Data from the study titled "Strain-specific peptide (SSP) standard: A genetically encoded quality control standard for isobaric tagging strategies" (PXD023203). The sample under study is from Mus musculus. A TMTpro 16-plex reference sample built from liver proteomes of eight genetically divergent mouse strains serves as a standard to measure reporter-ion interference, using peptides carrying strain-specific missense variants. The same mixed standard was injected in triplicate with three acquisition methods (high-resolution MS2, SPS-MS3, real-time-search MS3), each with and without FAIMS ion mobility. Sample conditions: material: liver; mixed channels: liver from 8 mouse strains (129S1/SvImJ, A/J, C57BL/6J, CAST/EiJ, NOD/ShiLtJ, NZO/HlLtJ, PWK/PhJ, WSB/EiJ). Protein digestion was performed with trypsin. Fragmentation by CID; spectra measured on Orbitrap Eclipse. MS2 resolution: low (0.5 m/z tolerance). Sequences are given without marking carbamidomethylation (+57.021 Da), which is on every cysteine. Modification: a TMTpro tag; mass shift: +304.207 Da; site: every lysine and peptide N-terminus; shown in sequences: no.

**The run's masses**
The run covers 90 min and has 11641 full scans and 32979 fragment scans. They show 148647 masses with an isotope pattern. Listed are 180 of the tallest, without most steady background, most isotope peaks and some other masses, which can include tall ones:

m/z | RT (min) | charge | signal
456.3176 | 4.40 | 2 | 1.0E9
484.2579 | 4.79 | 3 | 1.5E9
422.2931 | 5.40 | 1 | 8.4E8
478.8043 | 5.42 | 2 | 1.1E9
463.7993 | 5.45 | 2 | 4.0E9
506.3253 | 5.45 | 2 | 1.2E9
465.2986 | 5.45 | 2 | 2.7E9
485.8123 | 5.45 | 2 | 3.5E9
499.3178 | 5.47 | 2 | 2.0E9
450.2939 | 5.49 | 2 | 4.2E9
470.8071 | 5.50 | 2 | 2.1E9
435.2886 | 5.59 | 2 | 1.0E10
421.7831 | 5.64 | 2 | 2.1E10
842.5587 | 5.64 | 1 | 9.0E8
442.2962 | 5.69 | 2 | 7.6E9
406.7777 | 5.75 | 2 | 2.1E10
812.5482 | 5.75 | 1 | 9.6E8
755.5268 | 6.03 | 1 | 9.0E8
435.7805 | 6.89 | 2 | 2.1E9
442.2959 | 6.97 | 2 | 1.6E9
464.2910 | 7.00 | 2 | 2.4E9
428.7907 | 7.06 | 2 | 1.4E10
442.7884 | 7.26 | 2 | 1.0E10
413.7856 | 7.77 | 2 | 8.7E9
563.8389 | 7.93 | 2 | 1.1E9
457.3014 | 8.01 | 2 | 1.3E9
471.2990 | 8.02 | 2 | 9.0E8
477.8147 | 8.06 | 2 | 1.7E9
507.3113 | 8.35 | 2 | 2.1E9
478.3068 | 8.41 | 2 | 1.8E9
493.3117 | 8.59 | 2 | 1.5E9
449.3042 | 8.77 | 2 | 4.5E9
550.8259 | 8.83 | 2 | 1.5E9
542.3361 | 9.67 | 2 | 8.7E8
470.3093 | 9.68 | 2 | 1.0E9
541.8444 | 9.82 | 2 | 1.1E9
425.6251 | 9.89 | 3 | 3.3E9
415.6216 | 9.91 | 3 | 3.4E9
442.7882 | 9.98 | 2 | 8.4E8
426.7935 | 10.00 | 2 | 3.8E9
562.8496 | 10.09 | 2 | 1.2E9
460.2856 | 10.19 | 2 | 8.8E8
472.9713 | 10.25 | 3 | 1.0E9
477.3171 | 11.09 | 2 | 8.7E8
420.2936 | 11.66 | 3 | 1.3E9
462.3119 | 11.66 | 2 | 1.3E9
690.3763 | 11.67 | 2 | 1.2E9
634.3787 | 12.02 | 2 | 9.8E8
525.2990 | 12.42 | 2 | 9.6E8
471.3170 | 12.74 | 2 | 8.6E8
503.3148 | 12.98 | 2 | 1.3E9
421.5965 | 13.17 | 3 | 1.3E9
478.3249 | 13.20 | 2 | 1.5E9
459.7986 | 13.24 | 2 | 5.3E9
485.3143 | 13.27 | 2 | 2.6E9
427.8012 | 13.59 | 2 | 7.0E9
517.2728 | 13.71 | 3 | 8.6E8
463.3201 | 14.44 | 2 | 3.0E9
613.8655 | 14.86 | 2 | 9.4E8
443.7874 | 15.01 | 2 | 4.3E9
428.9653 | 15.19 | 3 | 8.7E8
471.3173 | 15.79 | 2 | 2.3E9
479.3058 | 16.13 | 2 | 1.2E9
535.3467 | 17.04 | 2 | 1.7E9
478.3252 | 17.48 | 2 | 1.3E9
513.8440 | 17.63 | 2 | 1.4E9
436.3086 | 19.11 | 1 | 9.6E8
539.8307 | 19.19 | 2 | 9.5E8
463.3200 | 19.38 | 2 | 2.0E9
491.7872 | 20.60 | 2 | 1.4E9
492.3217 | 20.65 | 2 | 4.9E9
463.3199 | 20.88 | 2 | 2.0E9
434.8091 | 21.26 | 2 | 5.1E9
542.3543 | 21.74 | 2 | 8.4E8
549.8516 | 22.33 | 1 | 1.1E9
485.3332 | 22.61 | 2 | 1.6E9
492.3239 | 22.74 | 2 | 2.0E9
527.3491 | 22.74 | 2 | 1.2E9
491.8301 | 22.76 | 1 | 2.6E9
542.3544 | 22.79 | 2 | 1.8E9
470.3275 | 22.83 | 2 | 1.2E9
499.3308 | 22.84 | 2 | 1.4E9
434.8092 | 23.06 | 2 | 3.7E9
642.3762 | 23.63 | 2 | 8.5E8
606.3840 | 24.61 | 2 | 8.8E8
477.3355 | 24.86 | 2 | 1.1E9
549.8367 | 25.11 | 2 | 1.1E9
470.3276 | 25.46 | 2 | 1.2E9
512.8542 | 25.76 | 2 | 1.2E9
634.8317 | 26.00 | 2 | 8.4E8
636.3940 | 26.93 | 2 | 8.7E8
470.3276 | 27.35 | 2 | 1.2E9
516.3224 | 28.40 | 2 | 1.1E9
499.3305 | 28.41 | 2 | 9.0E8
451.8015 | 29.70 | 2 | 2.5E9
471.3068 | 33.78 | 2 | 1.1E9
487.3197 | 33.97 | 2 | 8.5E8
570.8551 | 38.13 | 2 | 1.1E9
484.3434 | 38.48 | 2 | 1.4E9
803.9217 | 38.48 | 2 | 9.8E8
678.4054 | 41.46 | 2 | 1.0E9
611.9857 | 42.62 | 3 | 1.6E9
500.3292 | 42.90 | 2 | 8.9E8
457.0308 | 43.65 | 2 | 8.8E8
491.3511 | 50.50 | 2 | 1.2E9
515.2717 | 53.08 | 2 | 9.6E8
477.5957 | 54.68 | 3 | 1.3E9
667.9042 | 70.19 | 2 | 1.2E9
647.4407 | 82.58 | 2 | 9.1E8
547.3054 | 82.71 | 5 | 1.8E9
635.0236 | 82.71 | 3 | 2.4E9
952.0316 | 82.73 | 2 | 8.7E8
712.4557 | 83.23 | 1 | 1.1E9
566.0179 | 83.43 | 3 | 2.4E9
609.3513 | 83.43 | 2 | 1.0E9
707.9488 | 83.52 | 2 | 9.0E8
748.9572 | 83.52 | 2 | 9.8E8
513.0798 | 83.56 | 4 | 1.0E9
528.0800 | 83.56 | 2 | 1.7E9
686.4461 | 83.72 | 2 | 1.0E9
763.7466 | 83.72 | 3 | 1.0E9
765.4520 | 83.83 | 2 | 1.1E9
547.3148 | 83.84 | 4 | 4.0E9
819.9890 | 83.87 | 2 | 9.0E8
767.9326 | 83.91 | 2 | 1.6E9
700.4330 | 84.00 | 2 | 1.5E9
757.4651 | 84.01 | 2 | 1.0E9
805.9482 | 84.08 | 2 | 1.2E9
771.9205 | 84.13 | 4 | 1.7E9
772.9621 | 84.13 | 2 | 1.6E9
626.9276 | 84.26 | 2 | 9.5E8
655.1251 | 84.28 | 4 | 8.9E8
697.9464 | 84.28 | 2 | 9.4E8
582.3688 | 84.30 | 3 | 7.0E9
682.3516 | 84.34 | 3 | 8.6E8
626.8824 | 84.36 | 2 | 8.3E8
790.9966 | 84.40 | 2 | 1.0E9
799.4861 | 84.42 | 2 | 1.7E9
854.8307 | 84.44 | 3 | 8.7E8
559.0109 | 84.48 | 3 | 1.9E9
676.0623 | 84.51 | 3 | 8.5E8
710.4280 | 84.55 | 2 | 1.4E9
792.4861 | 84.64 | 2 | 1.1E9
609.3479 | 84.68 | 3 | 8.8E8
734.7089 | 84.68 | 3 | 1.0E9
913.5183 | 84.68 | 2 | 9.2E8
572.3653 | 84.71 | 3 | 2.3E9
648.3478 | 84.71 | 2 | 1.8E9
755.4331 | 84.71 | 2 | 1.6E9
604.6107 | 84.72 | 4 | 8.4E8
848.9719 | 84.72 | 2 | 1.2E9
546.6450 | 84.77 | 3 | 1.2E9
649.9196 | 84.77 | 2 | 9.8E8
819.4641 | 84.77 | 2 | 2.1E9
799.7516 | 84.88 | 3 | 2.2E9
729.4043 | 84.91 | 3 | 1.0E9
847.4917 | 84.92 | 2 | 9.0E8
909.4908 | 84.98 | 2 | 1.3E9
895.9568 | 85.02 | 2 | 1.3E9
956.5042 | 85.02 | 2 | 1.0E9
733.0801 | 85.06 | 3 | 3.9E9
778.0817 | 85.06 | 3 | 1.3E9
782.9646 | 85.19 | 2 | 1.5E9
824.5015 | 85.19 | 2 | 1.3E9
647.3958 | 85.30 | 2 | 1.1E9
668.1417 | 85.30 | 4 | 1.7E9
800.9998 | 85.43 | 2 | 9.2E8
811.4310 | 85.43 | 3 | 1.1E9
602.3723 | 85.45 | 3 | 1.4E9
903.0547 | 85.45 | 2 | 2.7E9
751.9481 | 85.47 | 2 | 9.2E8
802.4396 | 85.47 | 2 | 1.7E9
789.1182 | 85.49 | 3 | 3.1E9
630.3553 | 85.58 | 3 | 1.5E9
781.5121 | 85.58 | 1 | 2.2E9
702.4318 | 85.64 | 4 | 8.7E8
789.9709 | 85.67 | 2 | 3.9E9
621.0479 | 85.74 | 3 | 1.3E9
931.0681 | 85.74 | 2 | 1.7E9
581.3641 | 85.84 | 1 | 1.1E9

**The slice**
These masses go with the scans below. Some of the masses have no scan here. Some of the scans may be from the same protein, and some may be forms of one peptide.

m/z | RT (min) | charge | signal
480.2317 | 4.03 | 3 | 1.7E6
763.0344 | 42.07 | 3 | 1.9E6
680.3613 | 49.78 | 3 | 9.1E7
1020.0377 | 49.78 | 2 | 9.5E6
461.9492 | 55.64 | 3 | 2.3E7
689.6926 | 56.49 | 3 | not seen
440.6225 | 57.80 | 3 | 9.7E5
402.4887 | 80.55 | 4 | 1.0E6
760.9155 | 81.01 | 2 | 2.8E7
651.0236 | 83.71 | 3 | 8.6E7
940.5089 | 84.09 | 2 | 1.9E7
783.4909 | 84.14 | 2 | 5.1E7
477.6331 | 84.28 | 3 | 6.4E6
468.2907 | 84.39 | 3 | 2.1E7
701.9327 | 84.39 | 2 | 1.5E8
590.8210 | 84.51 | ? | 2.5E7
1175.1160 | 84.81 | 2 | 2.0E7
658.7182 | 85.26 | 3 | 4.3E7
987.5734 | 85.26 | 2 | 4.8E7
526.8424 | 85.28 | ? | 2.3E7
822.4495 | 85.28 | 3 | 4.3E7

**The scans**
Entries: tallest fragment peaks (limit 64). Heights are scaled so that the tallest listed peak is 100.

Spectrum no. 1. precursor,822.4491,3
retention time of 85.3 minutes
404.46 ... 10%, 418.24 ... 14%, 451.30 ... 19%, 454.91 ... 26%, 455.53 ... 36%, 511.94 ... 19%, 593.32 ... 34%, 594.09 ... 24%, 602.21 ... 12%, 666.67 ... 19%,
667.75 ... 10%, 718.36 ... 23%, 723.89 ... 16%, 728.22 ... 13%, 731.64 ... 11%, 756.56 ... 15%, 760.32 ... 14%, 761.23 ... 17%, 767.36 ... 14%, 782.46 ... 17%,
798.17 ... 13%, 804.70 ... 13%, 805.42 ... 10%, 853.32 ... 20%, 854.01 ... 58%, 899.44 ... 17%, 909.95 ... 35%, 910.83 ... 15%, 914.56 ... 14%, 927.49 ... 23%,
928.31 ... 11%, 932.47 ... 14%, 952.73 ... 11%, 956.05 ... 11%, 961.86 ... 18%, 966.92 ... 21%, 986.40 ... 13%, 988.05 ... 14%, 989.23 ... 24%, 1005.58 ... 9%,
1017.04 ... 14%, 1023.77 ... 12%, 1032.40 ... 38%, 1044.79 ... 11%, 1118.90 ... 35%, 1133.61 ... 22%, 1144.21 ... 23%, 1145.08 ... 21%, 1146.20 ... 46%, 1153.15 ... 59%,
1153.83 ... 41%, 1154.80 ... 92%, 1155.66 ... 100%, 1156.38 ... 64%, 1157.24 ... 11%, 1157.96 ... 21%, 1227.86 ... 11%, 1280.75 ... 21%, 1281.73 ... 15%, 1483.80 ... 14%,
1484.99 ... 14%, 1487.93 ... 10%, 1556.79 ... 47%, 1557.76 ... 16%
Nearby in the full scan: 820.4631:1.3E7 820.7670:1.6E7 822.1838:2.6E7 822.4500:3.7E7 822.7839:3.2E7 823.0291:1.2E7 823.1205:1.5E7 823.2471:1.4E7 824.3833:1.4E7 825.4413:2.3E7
Peptide: KGDIYFNSGDLLMIDR [very high]
Explained peaks: 455.53 [b3^2] | 511.94 [b4^2] | 593.32 [b5^2] | 723.89 [b7^2] | 760.32 [y6] | 767.36 [b8^2] | 909.95 [b11^2] | 932.47 [y8] | 966.92 [b12^2] | 1032.40 [b13^2] | 1133.61 [y10] | 1146.20 [b15^2] | 1280.75 [y11] | 1281.73 [y11 M+1] | 1556.79 [y13] | 1557.76 [y13 M+1]

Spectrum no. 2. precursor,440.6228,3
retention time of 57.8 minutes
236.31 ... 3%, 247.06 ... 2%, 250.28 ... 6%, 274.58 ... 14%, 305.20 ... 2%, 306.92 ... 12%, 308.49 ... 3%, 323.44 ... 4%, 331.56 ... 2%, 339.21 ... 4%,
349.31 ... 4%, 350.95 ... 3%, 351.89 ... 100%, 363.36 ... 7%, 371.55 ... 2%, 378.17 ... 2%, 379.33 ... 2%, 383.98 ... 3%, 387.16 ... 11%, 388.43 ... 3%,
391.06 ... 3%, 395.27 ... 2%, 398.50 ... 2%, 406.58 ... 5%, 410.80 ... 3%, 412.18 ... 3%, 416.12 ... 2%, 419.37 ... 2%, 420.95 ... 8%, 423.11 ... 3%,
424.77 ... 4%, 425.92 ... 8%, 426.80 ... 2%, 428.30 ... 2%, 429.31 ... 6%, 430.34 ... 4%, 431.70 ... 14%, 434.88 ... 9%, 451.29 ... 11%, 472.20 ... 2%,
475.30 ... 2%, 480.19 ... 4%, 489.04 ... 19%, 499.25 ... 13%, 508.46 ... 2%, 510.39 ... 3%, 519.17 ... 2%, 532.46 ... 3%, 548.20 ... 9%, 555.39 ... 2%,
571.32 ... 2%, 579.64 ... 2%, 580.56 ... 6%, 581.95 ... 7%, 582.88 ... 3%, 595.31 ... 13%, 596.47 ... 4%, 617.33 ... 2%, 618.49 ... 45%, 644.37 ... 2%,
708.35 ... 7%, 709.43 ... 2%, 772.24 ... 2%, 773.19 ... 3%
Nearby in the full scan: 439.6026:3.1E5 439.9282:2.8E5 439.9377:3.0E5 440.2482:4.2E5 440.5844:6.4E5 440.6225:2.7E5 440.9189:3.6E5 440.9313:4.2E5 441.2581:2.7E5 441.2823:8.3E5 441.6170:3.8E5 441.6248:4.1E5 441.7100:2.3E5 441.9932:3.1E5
Peptide: TLVPGPK [moderate]
Explained peaks: 274.58 [y2^2] | 351.89 [y4^2] | 387.16 [b5^2] | 434.88 [precursor-H2O^3] | 451.29 [y1] | 548.20 [y2] | 618.49 [b3]

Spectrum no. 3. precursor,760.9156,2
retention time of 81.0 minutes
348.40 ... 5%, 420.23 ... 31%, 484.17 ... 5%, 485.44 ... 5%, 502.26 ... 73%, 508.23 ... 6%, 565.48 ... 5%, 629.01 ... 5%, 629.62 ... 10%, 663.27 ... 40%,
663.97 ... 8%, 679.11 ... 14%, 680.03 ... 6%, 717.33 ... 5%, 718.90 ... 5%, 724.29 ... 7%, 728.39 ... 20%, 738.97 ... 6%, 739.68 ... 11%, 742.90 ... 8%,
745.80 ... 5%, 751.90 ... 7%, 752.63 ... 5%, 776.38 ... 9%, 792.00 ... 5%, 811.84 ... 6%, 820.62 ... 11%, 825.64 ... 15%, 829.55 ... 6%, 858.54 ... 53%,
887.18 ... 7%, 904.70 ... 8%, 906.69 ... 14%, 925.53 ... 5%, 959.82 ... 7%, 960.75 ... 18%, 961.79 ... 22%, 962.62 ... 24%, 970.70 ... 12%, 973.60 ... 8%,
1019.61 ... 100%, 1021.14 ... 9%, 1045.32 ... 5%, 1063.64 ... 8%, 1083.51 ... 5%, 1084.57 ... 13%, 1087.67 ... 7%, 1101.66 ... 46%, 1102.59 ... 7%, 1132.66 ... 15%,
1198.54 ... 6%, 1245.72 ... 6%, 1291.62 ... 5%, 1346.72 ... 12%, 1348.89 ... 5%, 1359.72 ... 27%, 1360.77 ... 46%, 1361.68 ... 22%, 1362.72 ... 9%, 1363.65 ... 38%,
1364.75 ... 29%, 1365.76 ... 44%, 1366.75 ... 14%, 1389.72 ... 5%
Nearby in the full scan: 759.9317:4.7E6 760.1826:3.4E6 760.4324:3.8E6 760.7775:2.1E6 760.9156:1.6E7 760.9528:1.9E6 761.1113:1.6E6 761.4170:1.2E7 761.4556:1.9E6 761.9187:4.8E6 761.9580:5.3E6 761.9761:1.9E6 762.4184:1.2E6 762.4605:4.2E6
Peptide: DQDLQDILTR [very high]
Explained peaks: 420.23 [b1] | 485.44 [y4-NH3] | 502.26 [y4] | 663.27 [b3] | 728.39 [y6-NH3] | 751.90 [precursor-H2O^2] | 776.38 [b4] | 858.54 [y7] | 904.70 [b5] | 973.60 [y8] | 1019.61 [b6] | 1083.51 [y9-H2O] | 1084.57 [y9-NH3] | 1101.66 [y9] | 1102.59 [y9 M+1] | 1132.66 [b7] | 1245.72 [b8] | 1346.72 [b9]

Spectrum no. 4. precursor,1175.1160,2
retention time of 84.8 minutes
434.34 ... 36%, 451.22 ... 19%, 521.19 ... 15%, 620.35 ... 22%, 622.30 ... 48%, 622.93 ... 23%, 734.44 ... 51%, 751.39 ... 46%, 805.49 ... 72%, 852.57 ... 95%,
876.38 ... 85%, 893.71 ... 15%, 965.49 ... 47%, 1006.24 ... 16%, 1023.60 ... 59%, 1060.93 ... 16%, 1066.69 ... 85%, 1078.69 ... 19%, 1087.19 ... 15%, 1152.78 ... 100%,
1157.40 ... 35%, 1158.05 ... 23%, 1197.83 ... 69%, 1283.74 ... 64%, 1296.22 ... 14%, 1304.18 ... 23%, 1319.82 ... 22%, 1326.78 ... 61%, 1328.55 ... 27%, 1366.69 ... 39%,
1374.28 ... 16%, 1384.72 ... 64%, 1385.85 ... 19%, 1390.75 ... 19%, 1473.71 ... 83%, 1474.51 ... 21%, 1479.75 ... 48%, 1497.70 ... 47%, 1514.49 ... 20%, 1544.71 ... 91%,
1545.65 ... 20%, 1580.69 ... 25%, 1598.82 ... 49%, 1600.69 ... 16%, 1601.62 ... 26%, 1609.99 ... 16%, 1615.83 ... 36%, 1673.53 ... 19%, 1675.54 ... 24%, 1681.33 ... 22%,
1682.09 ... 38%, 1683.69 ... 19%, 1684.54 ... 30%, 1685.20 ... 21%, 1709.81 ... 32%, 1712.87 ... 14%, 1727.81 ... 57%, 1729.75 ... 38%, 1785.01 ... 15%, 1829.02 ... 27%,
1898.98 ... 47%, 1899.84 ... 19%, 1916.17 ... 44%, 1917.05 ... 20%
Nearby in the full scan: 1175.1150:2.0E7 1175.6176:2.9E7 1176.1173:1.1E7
Peptide: ESVNAAFEMTLTEGNK [very high]
Explained peaks: 434.34 [b1] | 451.22 [y1] | 521.19 [b2] | 620.35 [b3] | 622.30 [y3] | 734.44 [b4] | 751.39 [y4] | 805.49 [b5] | 852.57 [y5] | 876.38 [b6] | 965.49 [y6] | 1023.60 [b7] | 1066.69 [y7] | 1152.78 [b8] | 1197.83 [y8] | 1283.74 [b9] | 1326.78 [y9] | 1366.69 [b10-H2O] | 1384.72 [b10] | 1385.85 [b10 M+1] | 1473.71 [y10] | 1474.51 [y10 M+1] | 1479.75 [b11-H2O] | 1497.70 [b11] | 1544.71 [y11] | 1545.65 [y11 M+1] | 1580.69 [b12-H2O] | 1598.82 [b12] | 1615.83 [y12] | 1709.81 [b13-H2O] | 1712.87 [y13-NH3] | 1727.81 [b13] | 1729.75 [y13] | 1785.01 [b14] | 1829.02 [y14] | 1898.98 [b15] | 1899.84 [b15 M+1] | 1916.17 [y15] | 1917.05 [y15 M+1]

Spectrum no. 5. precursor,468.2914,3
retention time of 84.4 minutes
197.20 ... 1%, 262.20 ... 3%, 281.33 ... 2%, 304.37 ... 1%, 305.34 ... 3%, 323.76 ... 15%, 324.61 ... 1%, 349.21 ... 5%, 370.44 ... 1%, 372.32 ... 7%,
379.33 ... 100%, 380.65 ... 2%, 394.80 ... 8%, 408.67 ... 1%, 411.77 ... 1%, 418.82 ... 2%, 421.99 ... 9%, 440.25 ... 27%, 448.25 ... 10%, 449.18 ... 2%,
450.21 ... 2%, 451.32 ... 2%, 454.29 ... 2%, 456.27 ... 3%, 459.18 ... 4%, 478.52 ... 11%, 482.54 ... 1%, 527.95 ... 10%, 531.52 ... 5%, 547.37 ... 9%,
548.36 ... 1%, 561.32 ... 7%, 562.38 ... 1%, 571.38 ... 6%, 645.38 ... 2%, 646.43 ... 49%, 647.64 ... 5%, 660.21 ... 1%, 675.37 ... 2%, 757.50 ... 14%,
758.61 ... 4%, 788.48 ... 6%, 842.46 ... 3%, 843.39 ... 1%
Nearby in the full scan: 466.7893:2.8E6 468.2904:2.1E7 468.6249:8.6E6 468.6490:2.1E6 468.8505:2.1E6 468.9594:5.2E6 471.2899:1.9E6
Peptide: EIVPVLVSSR [very high]
Explained peaks: 262.20 [y2] | 281.33 [y5^2] | 323.76 [b3^2] | 349.21 [y3] | 379.33 [y7^2] | 421.99 [b5^2] | 448.25 [y4] | 449.18 [y4 M+1] | 478.52 [b6^2] | 527.95 [b7^2] | 547.37 [b2] | 548.36 [b2 M+1] | 561.32 [y5] | 562.38 [y5 M+1] | 571.38 [b8^2] | 646.43 [b3] | 757.50 [y7] | 758.61 [y7 M+1] | 842.46 [b5] | 843.39 [b5 M+1]

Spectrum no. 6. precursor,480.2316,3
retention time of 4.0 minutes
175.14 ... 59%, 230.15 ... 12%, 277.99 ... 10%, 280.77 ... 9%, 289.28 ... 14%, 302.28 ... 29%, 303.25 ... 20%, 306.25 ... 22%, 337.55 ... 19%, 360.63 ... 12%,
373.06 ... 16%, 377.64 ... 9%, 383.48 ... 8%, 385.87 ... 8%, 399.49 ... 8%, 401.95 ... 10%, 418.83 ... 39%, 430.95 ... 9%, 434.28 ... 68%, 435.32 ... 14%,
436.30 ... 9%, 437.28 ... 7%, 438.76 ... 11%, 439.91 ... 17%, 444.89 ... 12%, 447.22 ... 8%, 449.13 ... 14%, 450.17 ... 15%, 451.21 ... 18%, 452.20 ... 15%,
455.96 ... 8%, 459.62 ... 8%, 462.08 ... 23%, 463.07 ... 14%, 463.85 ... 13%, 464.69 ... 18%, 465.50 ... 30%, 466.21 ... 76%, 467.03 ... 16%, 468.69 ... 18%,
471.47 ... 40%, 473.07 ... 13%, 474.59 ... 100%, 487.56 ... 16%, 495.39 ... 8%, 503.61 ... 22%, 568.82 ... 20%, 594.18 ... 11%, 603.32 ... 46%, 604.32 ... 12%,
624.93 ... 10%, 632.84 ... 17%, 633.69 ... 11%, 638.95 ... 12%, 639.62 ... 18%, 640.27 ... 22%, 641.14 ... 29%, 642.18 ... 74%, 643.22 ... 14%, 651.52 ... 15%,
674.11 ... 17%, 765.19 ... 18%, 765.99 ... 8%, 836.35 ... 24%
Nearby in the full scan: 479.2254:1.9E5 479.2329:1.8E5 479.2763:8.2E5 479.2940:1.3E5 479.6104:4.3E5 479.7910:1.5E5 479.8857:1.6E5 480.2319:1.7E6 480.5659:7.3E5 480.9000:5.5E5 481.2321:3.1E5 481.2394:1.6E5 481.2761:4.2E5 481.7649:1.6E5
Peptide: ECGNAHYQR [very high]
Explained peaks: 175.14 [y1] | 302.28 [y4^2] | 383.48 [b4^2] | 385.87 [y6-H2O^2] | 418.83 [b5^2] | 434.28 [b1] | 435.32 [b1 M+1] | 466.21 [y3] | 467.03 [y3 M+1] | 474.59 [precursor-H2O^3] | 568.82 [b7^2] | 603.32 [y4] | 604.32 [y4 M+1] | 632.84 [b8^2] | 836.35 [b5]

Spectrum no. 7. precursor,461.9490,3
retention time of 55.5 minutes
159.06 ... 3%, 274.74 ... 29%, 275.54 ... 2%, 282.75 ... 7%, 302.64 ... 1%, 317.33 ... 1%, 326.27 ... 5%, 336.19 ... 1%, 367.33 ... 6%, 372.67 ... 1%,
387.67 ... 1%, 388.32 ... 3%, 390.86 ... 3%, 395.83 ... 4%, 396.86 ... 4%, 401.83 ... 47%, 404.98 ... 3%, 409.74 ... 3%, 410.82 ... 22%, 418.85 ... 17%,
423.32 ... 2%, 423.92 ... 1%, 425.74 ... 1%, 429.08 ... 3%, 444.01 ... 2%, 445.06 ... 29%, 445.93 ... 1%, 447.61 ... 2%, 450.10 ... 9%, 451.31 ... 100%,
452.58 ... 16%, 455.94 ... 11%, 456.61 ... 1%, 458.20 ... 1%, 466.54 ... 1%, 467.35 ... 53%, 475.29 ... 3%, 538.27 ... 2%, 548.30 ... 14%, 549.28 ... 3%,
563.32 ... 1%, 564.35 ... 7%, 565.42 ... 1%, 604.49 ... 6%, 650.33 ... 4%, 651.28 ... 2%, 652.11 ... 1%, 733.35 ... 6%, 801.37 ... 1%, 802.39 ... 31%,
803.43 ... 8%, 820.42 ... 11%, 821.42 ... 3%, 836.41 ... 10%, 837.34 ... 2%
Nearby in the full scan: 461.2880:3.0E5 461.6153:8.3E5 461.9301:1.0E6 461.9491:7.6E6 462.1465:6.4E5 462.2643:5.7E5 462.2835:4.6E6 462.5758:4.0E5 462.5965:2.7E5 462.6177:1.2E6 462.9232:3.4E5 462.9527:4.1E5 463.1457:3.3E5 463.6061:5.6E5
Peptide: GIEESLK [moderate]
Explained peaks: 282.75 [y2^2] | 326.27 [y3^2] | 367.33 [b4^2] | 390.86 [y4^2] | 401.83 [b5-H2O^2] | 410.82 [b5^2] | 451.31 [y1] | 467.35 [b6^2] | 475.29 [b2] | 564.35 [y2] | 565.42 [y2 M+1] | 604.49 [b3] | 733.35 [b4] | 802.39 [b5-H2O] | 803.43 [b5-H2O M+1] | 820.42 [b5] | 821.42 [b5 M+1]

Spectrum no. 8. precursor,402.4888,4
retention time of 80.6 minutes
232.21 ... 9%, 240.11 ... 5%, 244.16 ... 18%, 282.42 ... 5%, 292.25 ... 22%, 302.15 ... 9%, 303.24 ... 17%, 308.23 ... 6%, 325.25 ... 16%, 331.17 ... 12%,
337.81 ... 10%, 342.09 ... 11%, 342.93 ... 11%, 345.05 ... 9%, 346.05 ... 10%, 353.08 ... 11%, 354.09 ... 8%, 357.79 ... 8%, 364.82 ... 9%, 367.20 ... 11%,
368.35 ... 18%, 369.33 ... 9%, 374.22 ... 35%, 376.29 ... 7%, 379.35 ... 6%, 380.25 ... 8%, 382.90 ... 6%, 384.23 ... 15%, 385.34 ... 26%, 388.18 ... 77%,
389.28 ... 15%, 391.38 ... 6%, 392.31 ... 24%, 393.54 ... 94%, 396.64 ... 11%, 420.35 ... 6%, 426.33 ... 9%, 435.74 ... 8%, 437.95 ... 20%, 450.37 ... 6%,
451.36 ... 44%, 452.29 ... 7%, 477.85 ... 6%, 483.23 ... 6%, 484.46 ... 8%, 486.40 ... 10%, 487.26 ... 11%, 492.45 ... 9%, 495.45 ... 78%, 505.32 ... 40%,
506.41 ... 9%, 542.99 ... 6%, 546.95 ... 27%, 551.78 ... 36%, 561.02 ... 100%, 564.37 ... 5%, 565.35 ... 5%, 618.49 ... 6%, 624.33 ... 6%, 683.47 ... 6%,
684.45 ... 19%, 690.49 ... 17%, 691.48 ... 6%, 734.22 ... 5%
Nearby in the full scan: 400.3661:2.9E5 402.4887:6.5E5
Peptide: SLLDHLHVGVGR [very high]
Explained peaks: 232.21 [y2] | 331.17 [y3] | 374.22 [b7^3] | 388.18 [y4] | 389.28 [y4 M+1] | 392.31 [b1] | 435.74 [b5^2] | 437.95 [y8^2] | 487.26 [y5] | 492.45 [b6^2] | 495.45 [y9^2] | 505.32 [b2] | 506.41 [b2 M+1] | 551.78 [y10^2] | 561.02 [b7^2] | 618.49 [b3] | 624.33 [y6]

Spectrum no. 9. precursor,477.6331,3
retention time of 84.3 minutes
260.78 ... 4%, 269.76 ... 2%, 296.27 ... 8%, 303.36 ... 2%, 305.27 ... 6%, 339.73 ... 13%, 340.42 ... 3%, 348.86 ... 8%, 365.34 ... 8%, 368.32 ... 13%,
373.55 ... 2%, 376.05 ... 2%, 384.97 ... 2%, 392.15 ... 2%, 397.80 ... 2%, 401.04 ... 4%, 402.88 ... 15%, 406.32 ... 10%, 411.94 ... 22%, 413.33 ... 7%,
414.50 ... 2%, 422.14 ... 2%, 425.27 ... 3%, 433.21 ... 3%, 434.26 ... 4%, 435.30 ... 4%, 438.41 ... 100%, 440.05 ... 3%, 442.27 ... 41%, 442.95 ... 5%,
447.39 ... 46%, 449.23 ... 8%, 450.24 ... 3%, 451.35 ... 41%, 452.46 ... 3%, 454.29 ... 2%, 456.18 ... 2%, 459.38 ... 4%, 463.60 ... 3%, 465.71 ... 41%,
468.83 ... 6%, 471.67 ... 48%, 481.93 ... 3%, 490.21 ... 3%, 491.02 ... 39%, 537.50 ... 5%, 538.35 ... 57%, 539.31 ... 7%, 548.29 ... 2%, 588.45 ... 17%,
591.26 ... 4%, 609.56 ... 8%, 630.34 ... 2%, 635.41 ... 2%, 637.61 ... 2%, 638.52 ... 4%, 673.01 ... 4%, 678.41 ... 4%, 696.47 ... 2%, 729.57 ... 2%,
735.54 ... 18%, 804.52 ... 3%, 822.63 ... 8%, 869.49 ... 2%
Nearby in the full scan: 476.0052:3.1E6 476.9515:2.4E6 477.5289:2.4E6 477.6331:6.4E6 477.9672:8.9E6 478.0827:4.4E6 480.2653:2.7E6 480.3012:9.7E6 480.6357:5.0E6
Peptide: GLLFSASK [very high]
Explained peaks: 339.73 [y4-H2O^2] | 348.86 [y4^2] | 368.32 [b4^2] | 402.88 [b5-H2O^2] | 411.94 [b5^2] | 438.41 [b6-H2O^2] | 447.39 [a2 or b6^2] | 451.35 [y1] | 452.46 [y1 M+1] | 471.67 [precursor-H2O^3] | 491.02 [b7^2] | 538.35 [y2] | 539.31 [y2 M+1] | 588.45 [b3] | 609.56 [y3] | 696.47 [y4] | 735.54 [b4] | 804.52 [b5-H2O] | 822.63 [b5]

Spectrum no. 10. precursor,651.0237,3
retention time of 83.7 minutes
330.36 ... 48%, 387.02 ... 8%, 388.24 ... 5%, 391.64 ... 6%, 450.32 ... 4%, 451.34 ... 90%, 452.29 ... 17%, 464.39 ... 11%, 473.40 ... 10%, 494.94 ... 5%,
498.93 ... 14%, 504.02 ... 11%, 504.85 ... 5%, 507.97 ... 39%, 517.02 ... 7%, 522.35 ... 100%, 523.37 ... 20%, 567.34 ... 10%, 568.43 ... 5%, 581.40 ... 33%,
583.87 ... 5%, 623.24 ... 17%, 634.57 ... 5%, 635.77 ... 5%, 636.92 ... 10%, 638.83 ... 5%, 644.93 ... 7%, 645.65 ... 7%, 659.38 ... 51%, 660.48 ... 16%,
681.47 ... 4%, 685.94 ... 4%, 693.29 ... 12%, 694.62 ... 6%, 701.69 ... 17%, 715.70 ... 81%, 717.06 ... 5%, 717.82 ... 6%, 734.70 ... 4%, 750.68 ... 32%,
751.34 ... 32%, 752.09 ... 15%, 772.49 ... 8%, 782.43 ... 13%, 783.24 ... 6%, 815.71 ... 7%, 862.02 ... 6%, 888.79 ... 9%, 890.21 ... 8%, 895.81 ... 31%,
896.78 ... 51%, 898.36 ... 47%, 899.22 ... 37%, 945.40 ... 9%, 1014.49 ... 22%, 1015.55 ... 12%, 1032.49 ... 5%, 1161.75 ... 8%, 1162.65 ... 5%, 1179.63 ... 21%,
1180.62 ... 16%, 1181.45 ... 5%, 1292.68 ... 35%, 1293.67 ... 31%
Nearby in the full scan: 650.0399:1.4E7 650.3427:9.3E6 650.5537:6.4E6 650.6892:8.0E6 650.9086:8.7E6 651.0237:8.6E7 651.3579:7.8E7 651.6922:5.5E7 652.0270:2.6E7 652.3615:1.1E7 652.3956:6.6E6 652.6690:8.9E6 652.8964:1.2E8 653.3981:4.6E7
Peptide: FDNTYSFIHAK [very high]
Explained peaks: 330.36 [y3^2] | 387.02 [y4^2] | 451.34 [y1] | 464.39 [b5-H2O^2] | 473.40 [b5^2] | 504.02 [y6^2] | 507.97 [b6-H2O^2] | 522.35 [y2] | 523.37 [y2 M+1] | 567.34 [b2] | 581.40 [b7-H2O^2] | 659.38 [y3] | 660.48 [y3 M+1] | 681.47 [b3] | 693.29 [y9^2] | 715.70 [b9^2] | 750.68 [y10^2] | 751.34 [b10^2] | 772.49 [y4] | 782.43 [b4] | 783.24 [b4 M+1] | 945.40 [b5] | 1014.49 [b6-H2O] | 1015.55 [b6-H2O M+1] | 1032.49 [b6] | 1179.63 [b7] | 1180.62 [b7 M+1] | 1292.68 [b8] | 1293.67 [b8 M+1]

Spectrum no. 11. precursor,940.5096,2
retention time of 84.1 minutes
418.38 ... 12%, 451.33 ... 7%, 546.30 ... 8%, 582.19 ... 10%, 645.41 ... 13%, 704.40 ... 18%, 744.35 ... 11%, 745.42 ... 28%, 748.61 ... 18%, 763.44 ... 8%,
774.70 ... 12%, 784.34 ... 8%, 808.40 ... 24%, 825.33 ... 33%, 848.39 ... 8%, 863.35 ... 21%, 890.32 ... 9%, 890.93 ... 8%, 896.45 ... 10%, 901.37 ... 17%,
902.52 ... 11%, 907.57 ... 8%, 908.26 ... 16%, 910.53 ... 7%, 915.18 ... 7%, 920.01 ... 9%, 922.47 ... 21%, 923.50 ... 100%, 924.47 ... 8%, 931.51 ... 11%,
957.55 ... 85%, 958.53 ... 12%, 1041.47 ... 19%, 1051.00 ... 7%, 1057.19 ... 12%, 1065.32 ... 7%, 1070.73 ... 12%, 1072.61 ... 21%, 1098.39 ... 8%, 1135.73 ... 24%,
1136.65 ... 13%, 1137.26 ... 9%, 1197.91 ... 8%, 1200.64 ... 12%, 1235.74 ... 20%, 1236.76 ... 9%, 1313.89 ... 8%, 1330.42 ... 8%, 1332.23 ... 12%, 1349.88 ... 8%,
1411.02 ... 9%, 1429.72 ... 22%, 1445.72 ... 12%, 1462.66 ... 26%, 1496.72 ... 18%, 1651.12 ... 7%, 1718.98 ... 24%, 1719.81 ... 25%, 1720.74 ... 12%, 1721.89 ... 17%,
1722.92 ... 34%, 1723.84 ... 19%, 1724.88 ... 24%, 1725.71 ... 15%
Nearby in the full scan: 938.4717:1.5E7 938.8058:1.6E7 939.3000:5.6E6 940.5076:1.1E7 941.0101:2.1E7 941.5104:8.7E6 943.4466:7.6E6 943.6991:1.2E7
Peptide: IQVYDPDYMK [very high]
Explained peaks: 418.38 [b1] | 451.33 [y1] | 546.30 [b2] | 582.19 [y2] | 645.41 [b3] | 745.42 [y3] | 808.40 [b4] | 923.50 [b5] | 924.47 [b5 M+1] | 931.51 [precursor-H2O^2] | 957.55 [y5] | 958.53 [y5 M+1] | 1072.61 [y6] | 1135.73 [b7] | 1136.65 [b7 M+1] | 1235.74 [y7] | 1236.76 [y7 M+1] | 1429.72 [b9] | 1445.72 [y9-NH3] | 1462.66 [y9]

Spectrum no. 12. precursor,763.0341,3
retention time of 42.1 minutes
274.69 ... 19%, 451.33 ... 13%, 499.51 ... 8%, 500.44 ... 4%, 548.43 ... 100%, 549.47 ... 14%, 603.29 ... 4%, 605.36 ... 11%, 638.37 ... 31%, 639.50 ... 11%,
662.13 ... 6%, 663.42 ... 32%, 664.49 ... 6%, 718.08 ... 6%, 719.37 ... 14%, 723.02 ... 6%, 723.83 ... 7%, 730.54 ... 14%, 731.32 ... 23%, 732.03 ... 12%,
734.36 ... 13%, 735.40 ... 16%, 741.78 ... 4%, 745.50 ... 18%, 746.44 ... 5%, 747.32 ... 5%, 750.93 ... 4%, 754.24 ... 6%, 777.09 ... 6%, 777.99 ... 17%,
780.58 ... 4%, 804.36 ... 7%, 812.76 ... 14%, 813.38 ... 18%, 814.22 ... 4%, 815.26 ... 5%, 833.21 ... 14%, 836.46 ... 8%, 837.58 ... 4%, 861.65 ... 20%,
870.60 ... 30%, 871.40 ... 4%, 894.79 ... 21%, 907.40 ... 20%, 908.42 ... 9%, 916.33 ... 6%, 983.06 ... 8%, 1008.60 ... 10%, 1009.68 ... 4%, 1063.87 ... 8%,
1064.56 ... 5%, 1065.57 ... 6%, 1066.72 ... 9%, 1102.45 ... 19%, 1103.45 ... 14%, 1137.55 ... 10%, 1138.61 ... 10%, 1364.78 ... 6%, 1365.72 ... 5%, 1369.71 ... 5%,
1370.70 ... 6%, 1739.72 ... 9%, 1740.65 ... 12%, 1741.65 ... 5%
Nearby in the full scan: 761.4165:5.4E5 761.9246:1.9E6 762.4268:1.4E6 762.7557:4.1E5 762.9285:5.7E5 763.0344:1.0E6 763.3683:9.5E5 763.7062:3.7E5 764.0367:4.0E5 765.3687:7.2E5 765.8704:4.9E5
Peptide: DSMPTATEGDDEADPK [very high]
Explained peaks: 274.69 [y2^2] | 451.33 [y1] | 548.43 [y2] | 549.47 [y2 M+1] | 638.37 [b3] | 639.50 [b3 M+1] | 663.42 [y3] | 664.49 [y3 M+1] | 734.36 [y4] | 735.40 [b4] | 777.09 [y12^2] | 812.76 [b13^2] | 836.46 [b5] | 837.58 [b5 M+1] | 861.65 [b14-H2O^2] | 870.60 [b14^2] | 907.40 [b6] | 908.42 [b6 M+1] | 1008.60 [b7] | 1009.68 [b7 M+1] | 1137.55 [b8] | 1739.72 [b14] | 1740.65 [b14 M+1]

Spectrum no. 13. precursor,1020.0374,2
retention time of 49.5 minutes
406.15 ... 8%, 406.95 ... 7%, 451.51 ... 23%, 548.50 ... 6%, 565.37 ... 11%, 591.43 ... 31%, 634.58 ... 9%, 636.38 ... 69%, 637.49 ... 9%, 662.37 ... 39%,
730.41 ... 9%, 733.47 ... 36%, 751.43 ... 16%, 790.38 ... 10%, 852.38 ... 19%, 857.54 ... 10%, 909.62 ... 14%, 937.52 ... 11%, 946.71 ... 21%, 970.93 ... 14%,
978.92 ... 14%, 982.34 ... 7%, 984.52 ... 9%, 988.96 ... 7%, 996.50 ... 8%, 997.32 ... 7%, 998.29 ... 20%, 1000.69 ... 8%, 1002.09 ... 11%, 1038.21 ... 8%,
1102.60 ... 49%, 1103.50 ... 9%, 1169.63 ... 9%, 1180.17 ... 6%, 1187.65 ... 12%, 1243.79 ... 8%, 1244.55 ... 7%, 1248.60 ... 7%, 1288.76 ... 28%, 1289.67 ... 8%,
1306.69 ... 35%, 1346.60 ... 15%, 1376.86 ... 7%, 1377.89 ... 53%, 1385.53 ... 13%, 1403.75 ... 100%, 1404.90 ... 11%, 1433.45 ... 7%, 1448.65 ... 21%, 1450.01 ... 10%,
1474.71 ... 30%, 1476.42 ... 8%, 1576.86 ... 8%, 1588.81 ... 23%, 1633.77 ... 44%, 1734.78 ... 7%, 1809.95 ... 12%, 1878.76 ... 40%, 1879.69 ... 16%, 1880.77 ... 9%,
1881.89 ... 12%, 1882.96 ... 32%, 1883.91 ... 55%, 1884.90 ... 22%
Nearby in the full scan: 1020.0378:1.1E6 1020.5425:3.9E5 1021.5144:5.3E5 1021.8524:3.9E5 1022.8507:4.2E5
Peptide: TGQAAGFSYTDANK [very high]
Explained peaks: 406.15 [b1] | 451.51 [y1] | 548.50 [y2-NH3] | 565.37 [y2] | 591.43 [b3] | 636.38 [y3] | 637.49 [y3 M+1] | 662.37 [b4] | 733.47 [b5] | 751.43 [y4] | 790.38 [b6] | 852.38 [y5] | 937.52 [b7] | 1102.60 [y7] | 1103.50 [y7 M+1] | 1169.63 [b9-H2O] | 1187.65 [b9] | 1288.76 [b10] | 1306.69 [y9] | 1377.89 [y10] | 1403.75 [b11] | 1404.90 [b11 M+1] | 1448.65 [y11] | 1474.71 [b12] | 1576.86 [y12] | 1588.81 [b13] | 1633.77 [y13]

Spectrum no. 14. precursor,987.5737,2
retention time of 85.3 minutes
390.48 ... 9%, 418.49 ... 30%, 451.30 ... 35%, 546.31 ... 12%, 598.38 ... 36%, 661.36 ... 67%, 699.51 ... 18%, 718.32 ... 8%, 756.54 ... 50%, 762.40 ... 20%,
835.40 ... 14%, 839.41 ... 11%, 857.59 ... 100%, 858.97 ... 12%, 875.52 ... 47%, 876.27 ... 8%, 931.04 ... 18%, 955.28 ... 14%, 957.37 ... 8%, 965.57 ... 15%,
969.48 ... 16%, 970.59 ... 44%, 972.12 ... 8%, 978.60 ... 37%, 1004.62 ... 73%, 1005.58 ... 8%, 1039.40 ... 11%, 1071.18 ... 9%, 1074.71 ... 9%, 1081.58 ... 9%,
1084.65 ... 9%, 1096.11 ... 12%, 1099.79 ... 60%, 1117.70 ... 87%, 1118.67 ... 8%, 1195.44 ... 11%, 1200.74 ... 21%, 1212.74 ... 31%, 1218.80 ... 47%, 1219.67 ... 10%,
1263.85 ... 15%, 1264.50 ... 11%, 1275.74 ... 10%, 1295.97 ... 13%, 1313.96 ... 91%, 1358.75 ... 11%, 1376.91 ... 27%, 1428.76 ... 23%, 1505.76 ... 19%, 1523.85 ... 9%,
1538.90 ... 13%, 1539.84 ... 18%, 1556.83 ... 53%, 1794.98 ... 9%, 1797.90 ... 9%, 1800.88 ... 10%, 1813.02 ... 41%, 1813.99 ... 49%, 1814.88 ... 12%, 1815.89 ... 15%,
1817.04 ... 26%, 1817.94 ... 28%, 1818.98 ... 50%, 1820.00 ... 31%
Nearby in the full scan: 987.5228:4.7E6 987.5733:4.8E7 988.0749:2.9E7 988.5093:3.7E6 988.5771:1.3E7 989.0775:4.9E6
Peptide: IQDTIEITGTFK [very high]
Explained peaks: 390.48 [a1] | 418.49 [b1] | 451.30 [y1] | 546.31 [b2] | 598.38 [y2] | 661.36 [b3] | 699.51 [y3] | 756.54 [y4] | 762.40 [b4] | 857.59 [y5] | 875.52 [b5] | 970.59 [y6] | 978.60 [precursor-H2O^2] | 1004.62 [b6] | 1005.58 [b6 M+1] | 1081.58 [y7-H2O] | 1099.79 [y7] | 1117.70 [b7] | 1118.67 [b7 M+1] | 1200.74 [b8-H2O] | 1212.74 [y8] | 1218.80 [b8] | 1219.67 [b8 M+1] | 1275.74 [b9] | 1313.96 [y9] | 1358.75 [b10-H2O] | 1376.91 [b10] | 1428.76 [y10] | 1505.76 [b11-H2O] | 1523.85 [b11] | 1538.90 [y11-H2O] | 1539.84 [y11-NH3] | 1556.83 [y11]

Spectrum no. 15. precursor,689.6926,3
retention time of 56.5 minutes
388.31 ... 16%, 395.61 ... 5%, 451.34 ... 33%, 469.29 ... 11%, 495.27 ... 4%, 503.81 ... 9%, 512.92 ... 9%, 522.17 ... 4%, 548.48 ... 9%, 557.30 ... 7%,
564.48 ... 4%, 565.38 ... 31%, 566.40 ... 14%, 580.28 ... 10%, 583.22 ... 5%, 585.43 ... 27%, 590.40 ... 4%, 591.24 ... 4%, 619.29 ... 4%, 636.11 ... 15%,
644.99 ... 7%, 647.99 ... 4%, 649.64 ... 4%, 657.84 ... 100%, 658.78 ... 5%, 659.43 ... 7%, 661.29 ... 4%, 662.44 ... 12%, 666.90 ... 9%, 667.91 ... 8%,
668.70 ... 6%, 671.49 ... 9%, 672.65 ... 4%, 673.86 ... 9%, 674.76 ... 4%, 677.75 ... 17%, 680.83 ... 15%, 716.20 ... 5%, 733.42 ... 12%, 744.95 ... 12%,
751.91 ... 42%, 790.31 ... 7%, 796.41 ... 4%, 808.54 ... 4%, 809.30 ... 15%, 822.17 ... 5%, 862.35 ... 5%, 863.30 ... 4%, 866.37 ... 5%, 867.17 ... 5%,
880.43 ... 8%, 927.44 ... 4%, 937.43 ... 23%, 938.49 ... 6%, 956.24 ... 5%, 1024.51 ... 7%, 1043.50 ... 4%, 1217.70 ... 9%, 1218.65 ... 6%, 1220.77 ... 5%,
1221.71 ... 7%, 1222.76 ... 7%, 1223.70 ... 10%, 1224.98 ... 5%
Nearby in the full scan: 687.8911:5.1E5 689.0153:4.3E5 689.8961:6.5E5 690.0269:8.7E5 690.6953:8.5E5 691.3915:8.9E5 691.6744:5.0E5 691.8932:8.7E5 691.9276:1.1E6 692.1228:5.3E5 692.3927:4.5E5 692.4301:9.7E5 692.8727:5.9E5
Against scan 13, this peptide measures about 28.00 Da heavier. Recurring here: that scan's b4, b5, b7, y1 and y2. Shifted by that mass: that scan's y5 to 880.43.
Peptide: TGQAAGFSYT(fo)DANK [high]
Explained peaks: 451.34 [y1] | 469.29 [b7^2] | 503.81 [b8-H2O^2] | 512.92 [b8^2] | 565.38 [y2] | 566.40 [y2 M+1] | 585.43 [b9-H2O^2] | 662.44 [b4] | 733.42 [b5] | 751.91 [b12^2] | 809.30 [b13^2] | 880.43 [y5] | 937.43 [b7] | 938.49 [b7 M+1] | 1024.51 [b8] | 1043.50 [y6]

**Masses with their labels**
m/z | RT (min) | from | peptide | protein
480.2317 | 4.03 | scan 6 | ECGNAHYQR | Fkbp8
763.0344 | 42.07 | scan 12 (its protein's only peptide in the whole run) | DSMPTATEGDDEADPK | Eefsec (rests on one peptide)
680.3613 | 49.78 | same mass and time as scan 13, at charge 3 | TGQAAGFSYTDANK | Cycs
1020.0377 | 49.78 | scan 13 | TGQAAGFSYTDANK | Cycs
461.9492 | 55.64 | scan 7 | GIEESLK (uncertain) | -
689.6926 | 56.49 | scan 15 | TGQAAGFSYT(fo)DANK | Cycs
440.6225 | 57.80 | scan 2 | TLVPGPK (uncertain) | Fkbp8, if the peptide is right
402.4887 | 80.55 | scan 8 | SLLDHLHVGVGR | Slc39a14
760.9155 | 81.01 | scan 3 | DQDLQDILTR | Cyp4a12a (or a close relative)
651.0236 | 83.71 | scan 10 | FDNTYSFIHAK | Sec14l2
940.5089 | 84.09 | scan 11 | IQVYDPDYMK | Cyp4a12a (or a close relative)
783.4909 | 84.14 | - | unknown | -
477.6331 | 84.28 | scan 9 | GLLFSASK | Sec14l2
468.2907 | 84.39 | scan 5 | EIVPVLVSSR | Acat2
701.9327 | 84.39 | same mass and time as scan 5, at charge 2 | EIVPVLVSSR | Acat2
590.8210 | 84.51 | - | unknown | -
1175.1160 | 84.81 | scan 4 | ESVNAAFEMTLTEGNK | Echs1
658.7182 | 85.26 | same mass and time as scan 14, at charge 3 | IQDTIEITGTFK | Slc27a2
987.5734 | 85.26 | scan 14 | IQDTIEITGTFK | Slc27a2
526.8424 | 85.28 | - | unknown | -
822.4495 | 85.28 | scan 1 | KGDIYFNSGDLLMIDR | Slc27a2

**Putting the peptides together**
- Scans 1 and 14: 2 peptides of Long-chain fatty acid transport protein 2 (Slc27a2, O35488). These scans cover residues 456-471 and 561-572 of its 620 residues.
- Scans 3 and 11: 2 peptides of Cytochrome P450 4A12A (Cyp4a12a, Q91WL5). These scans cover residues 67-76 and 95-104 of its 508 residues. Each could also come from a close relative.
- Scans 9 and 10: 2 peptides of SEC14-like protein 2 (Sec14l2, Q99J08). These scans cover residues 110-117 and 365-375 of its 403 residues.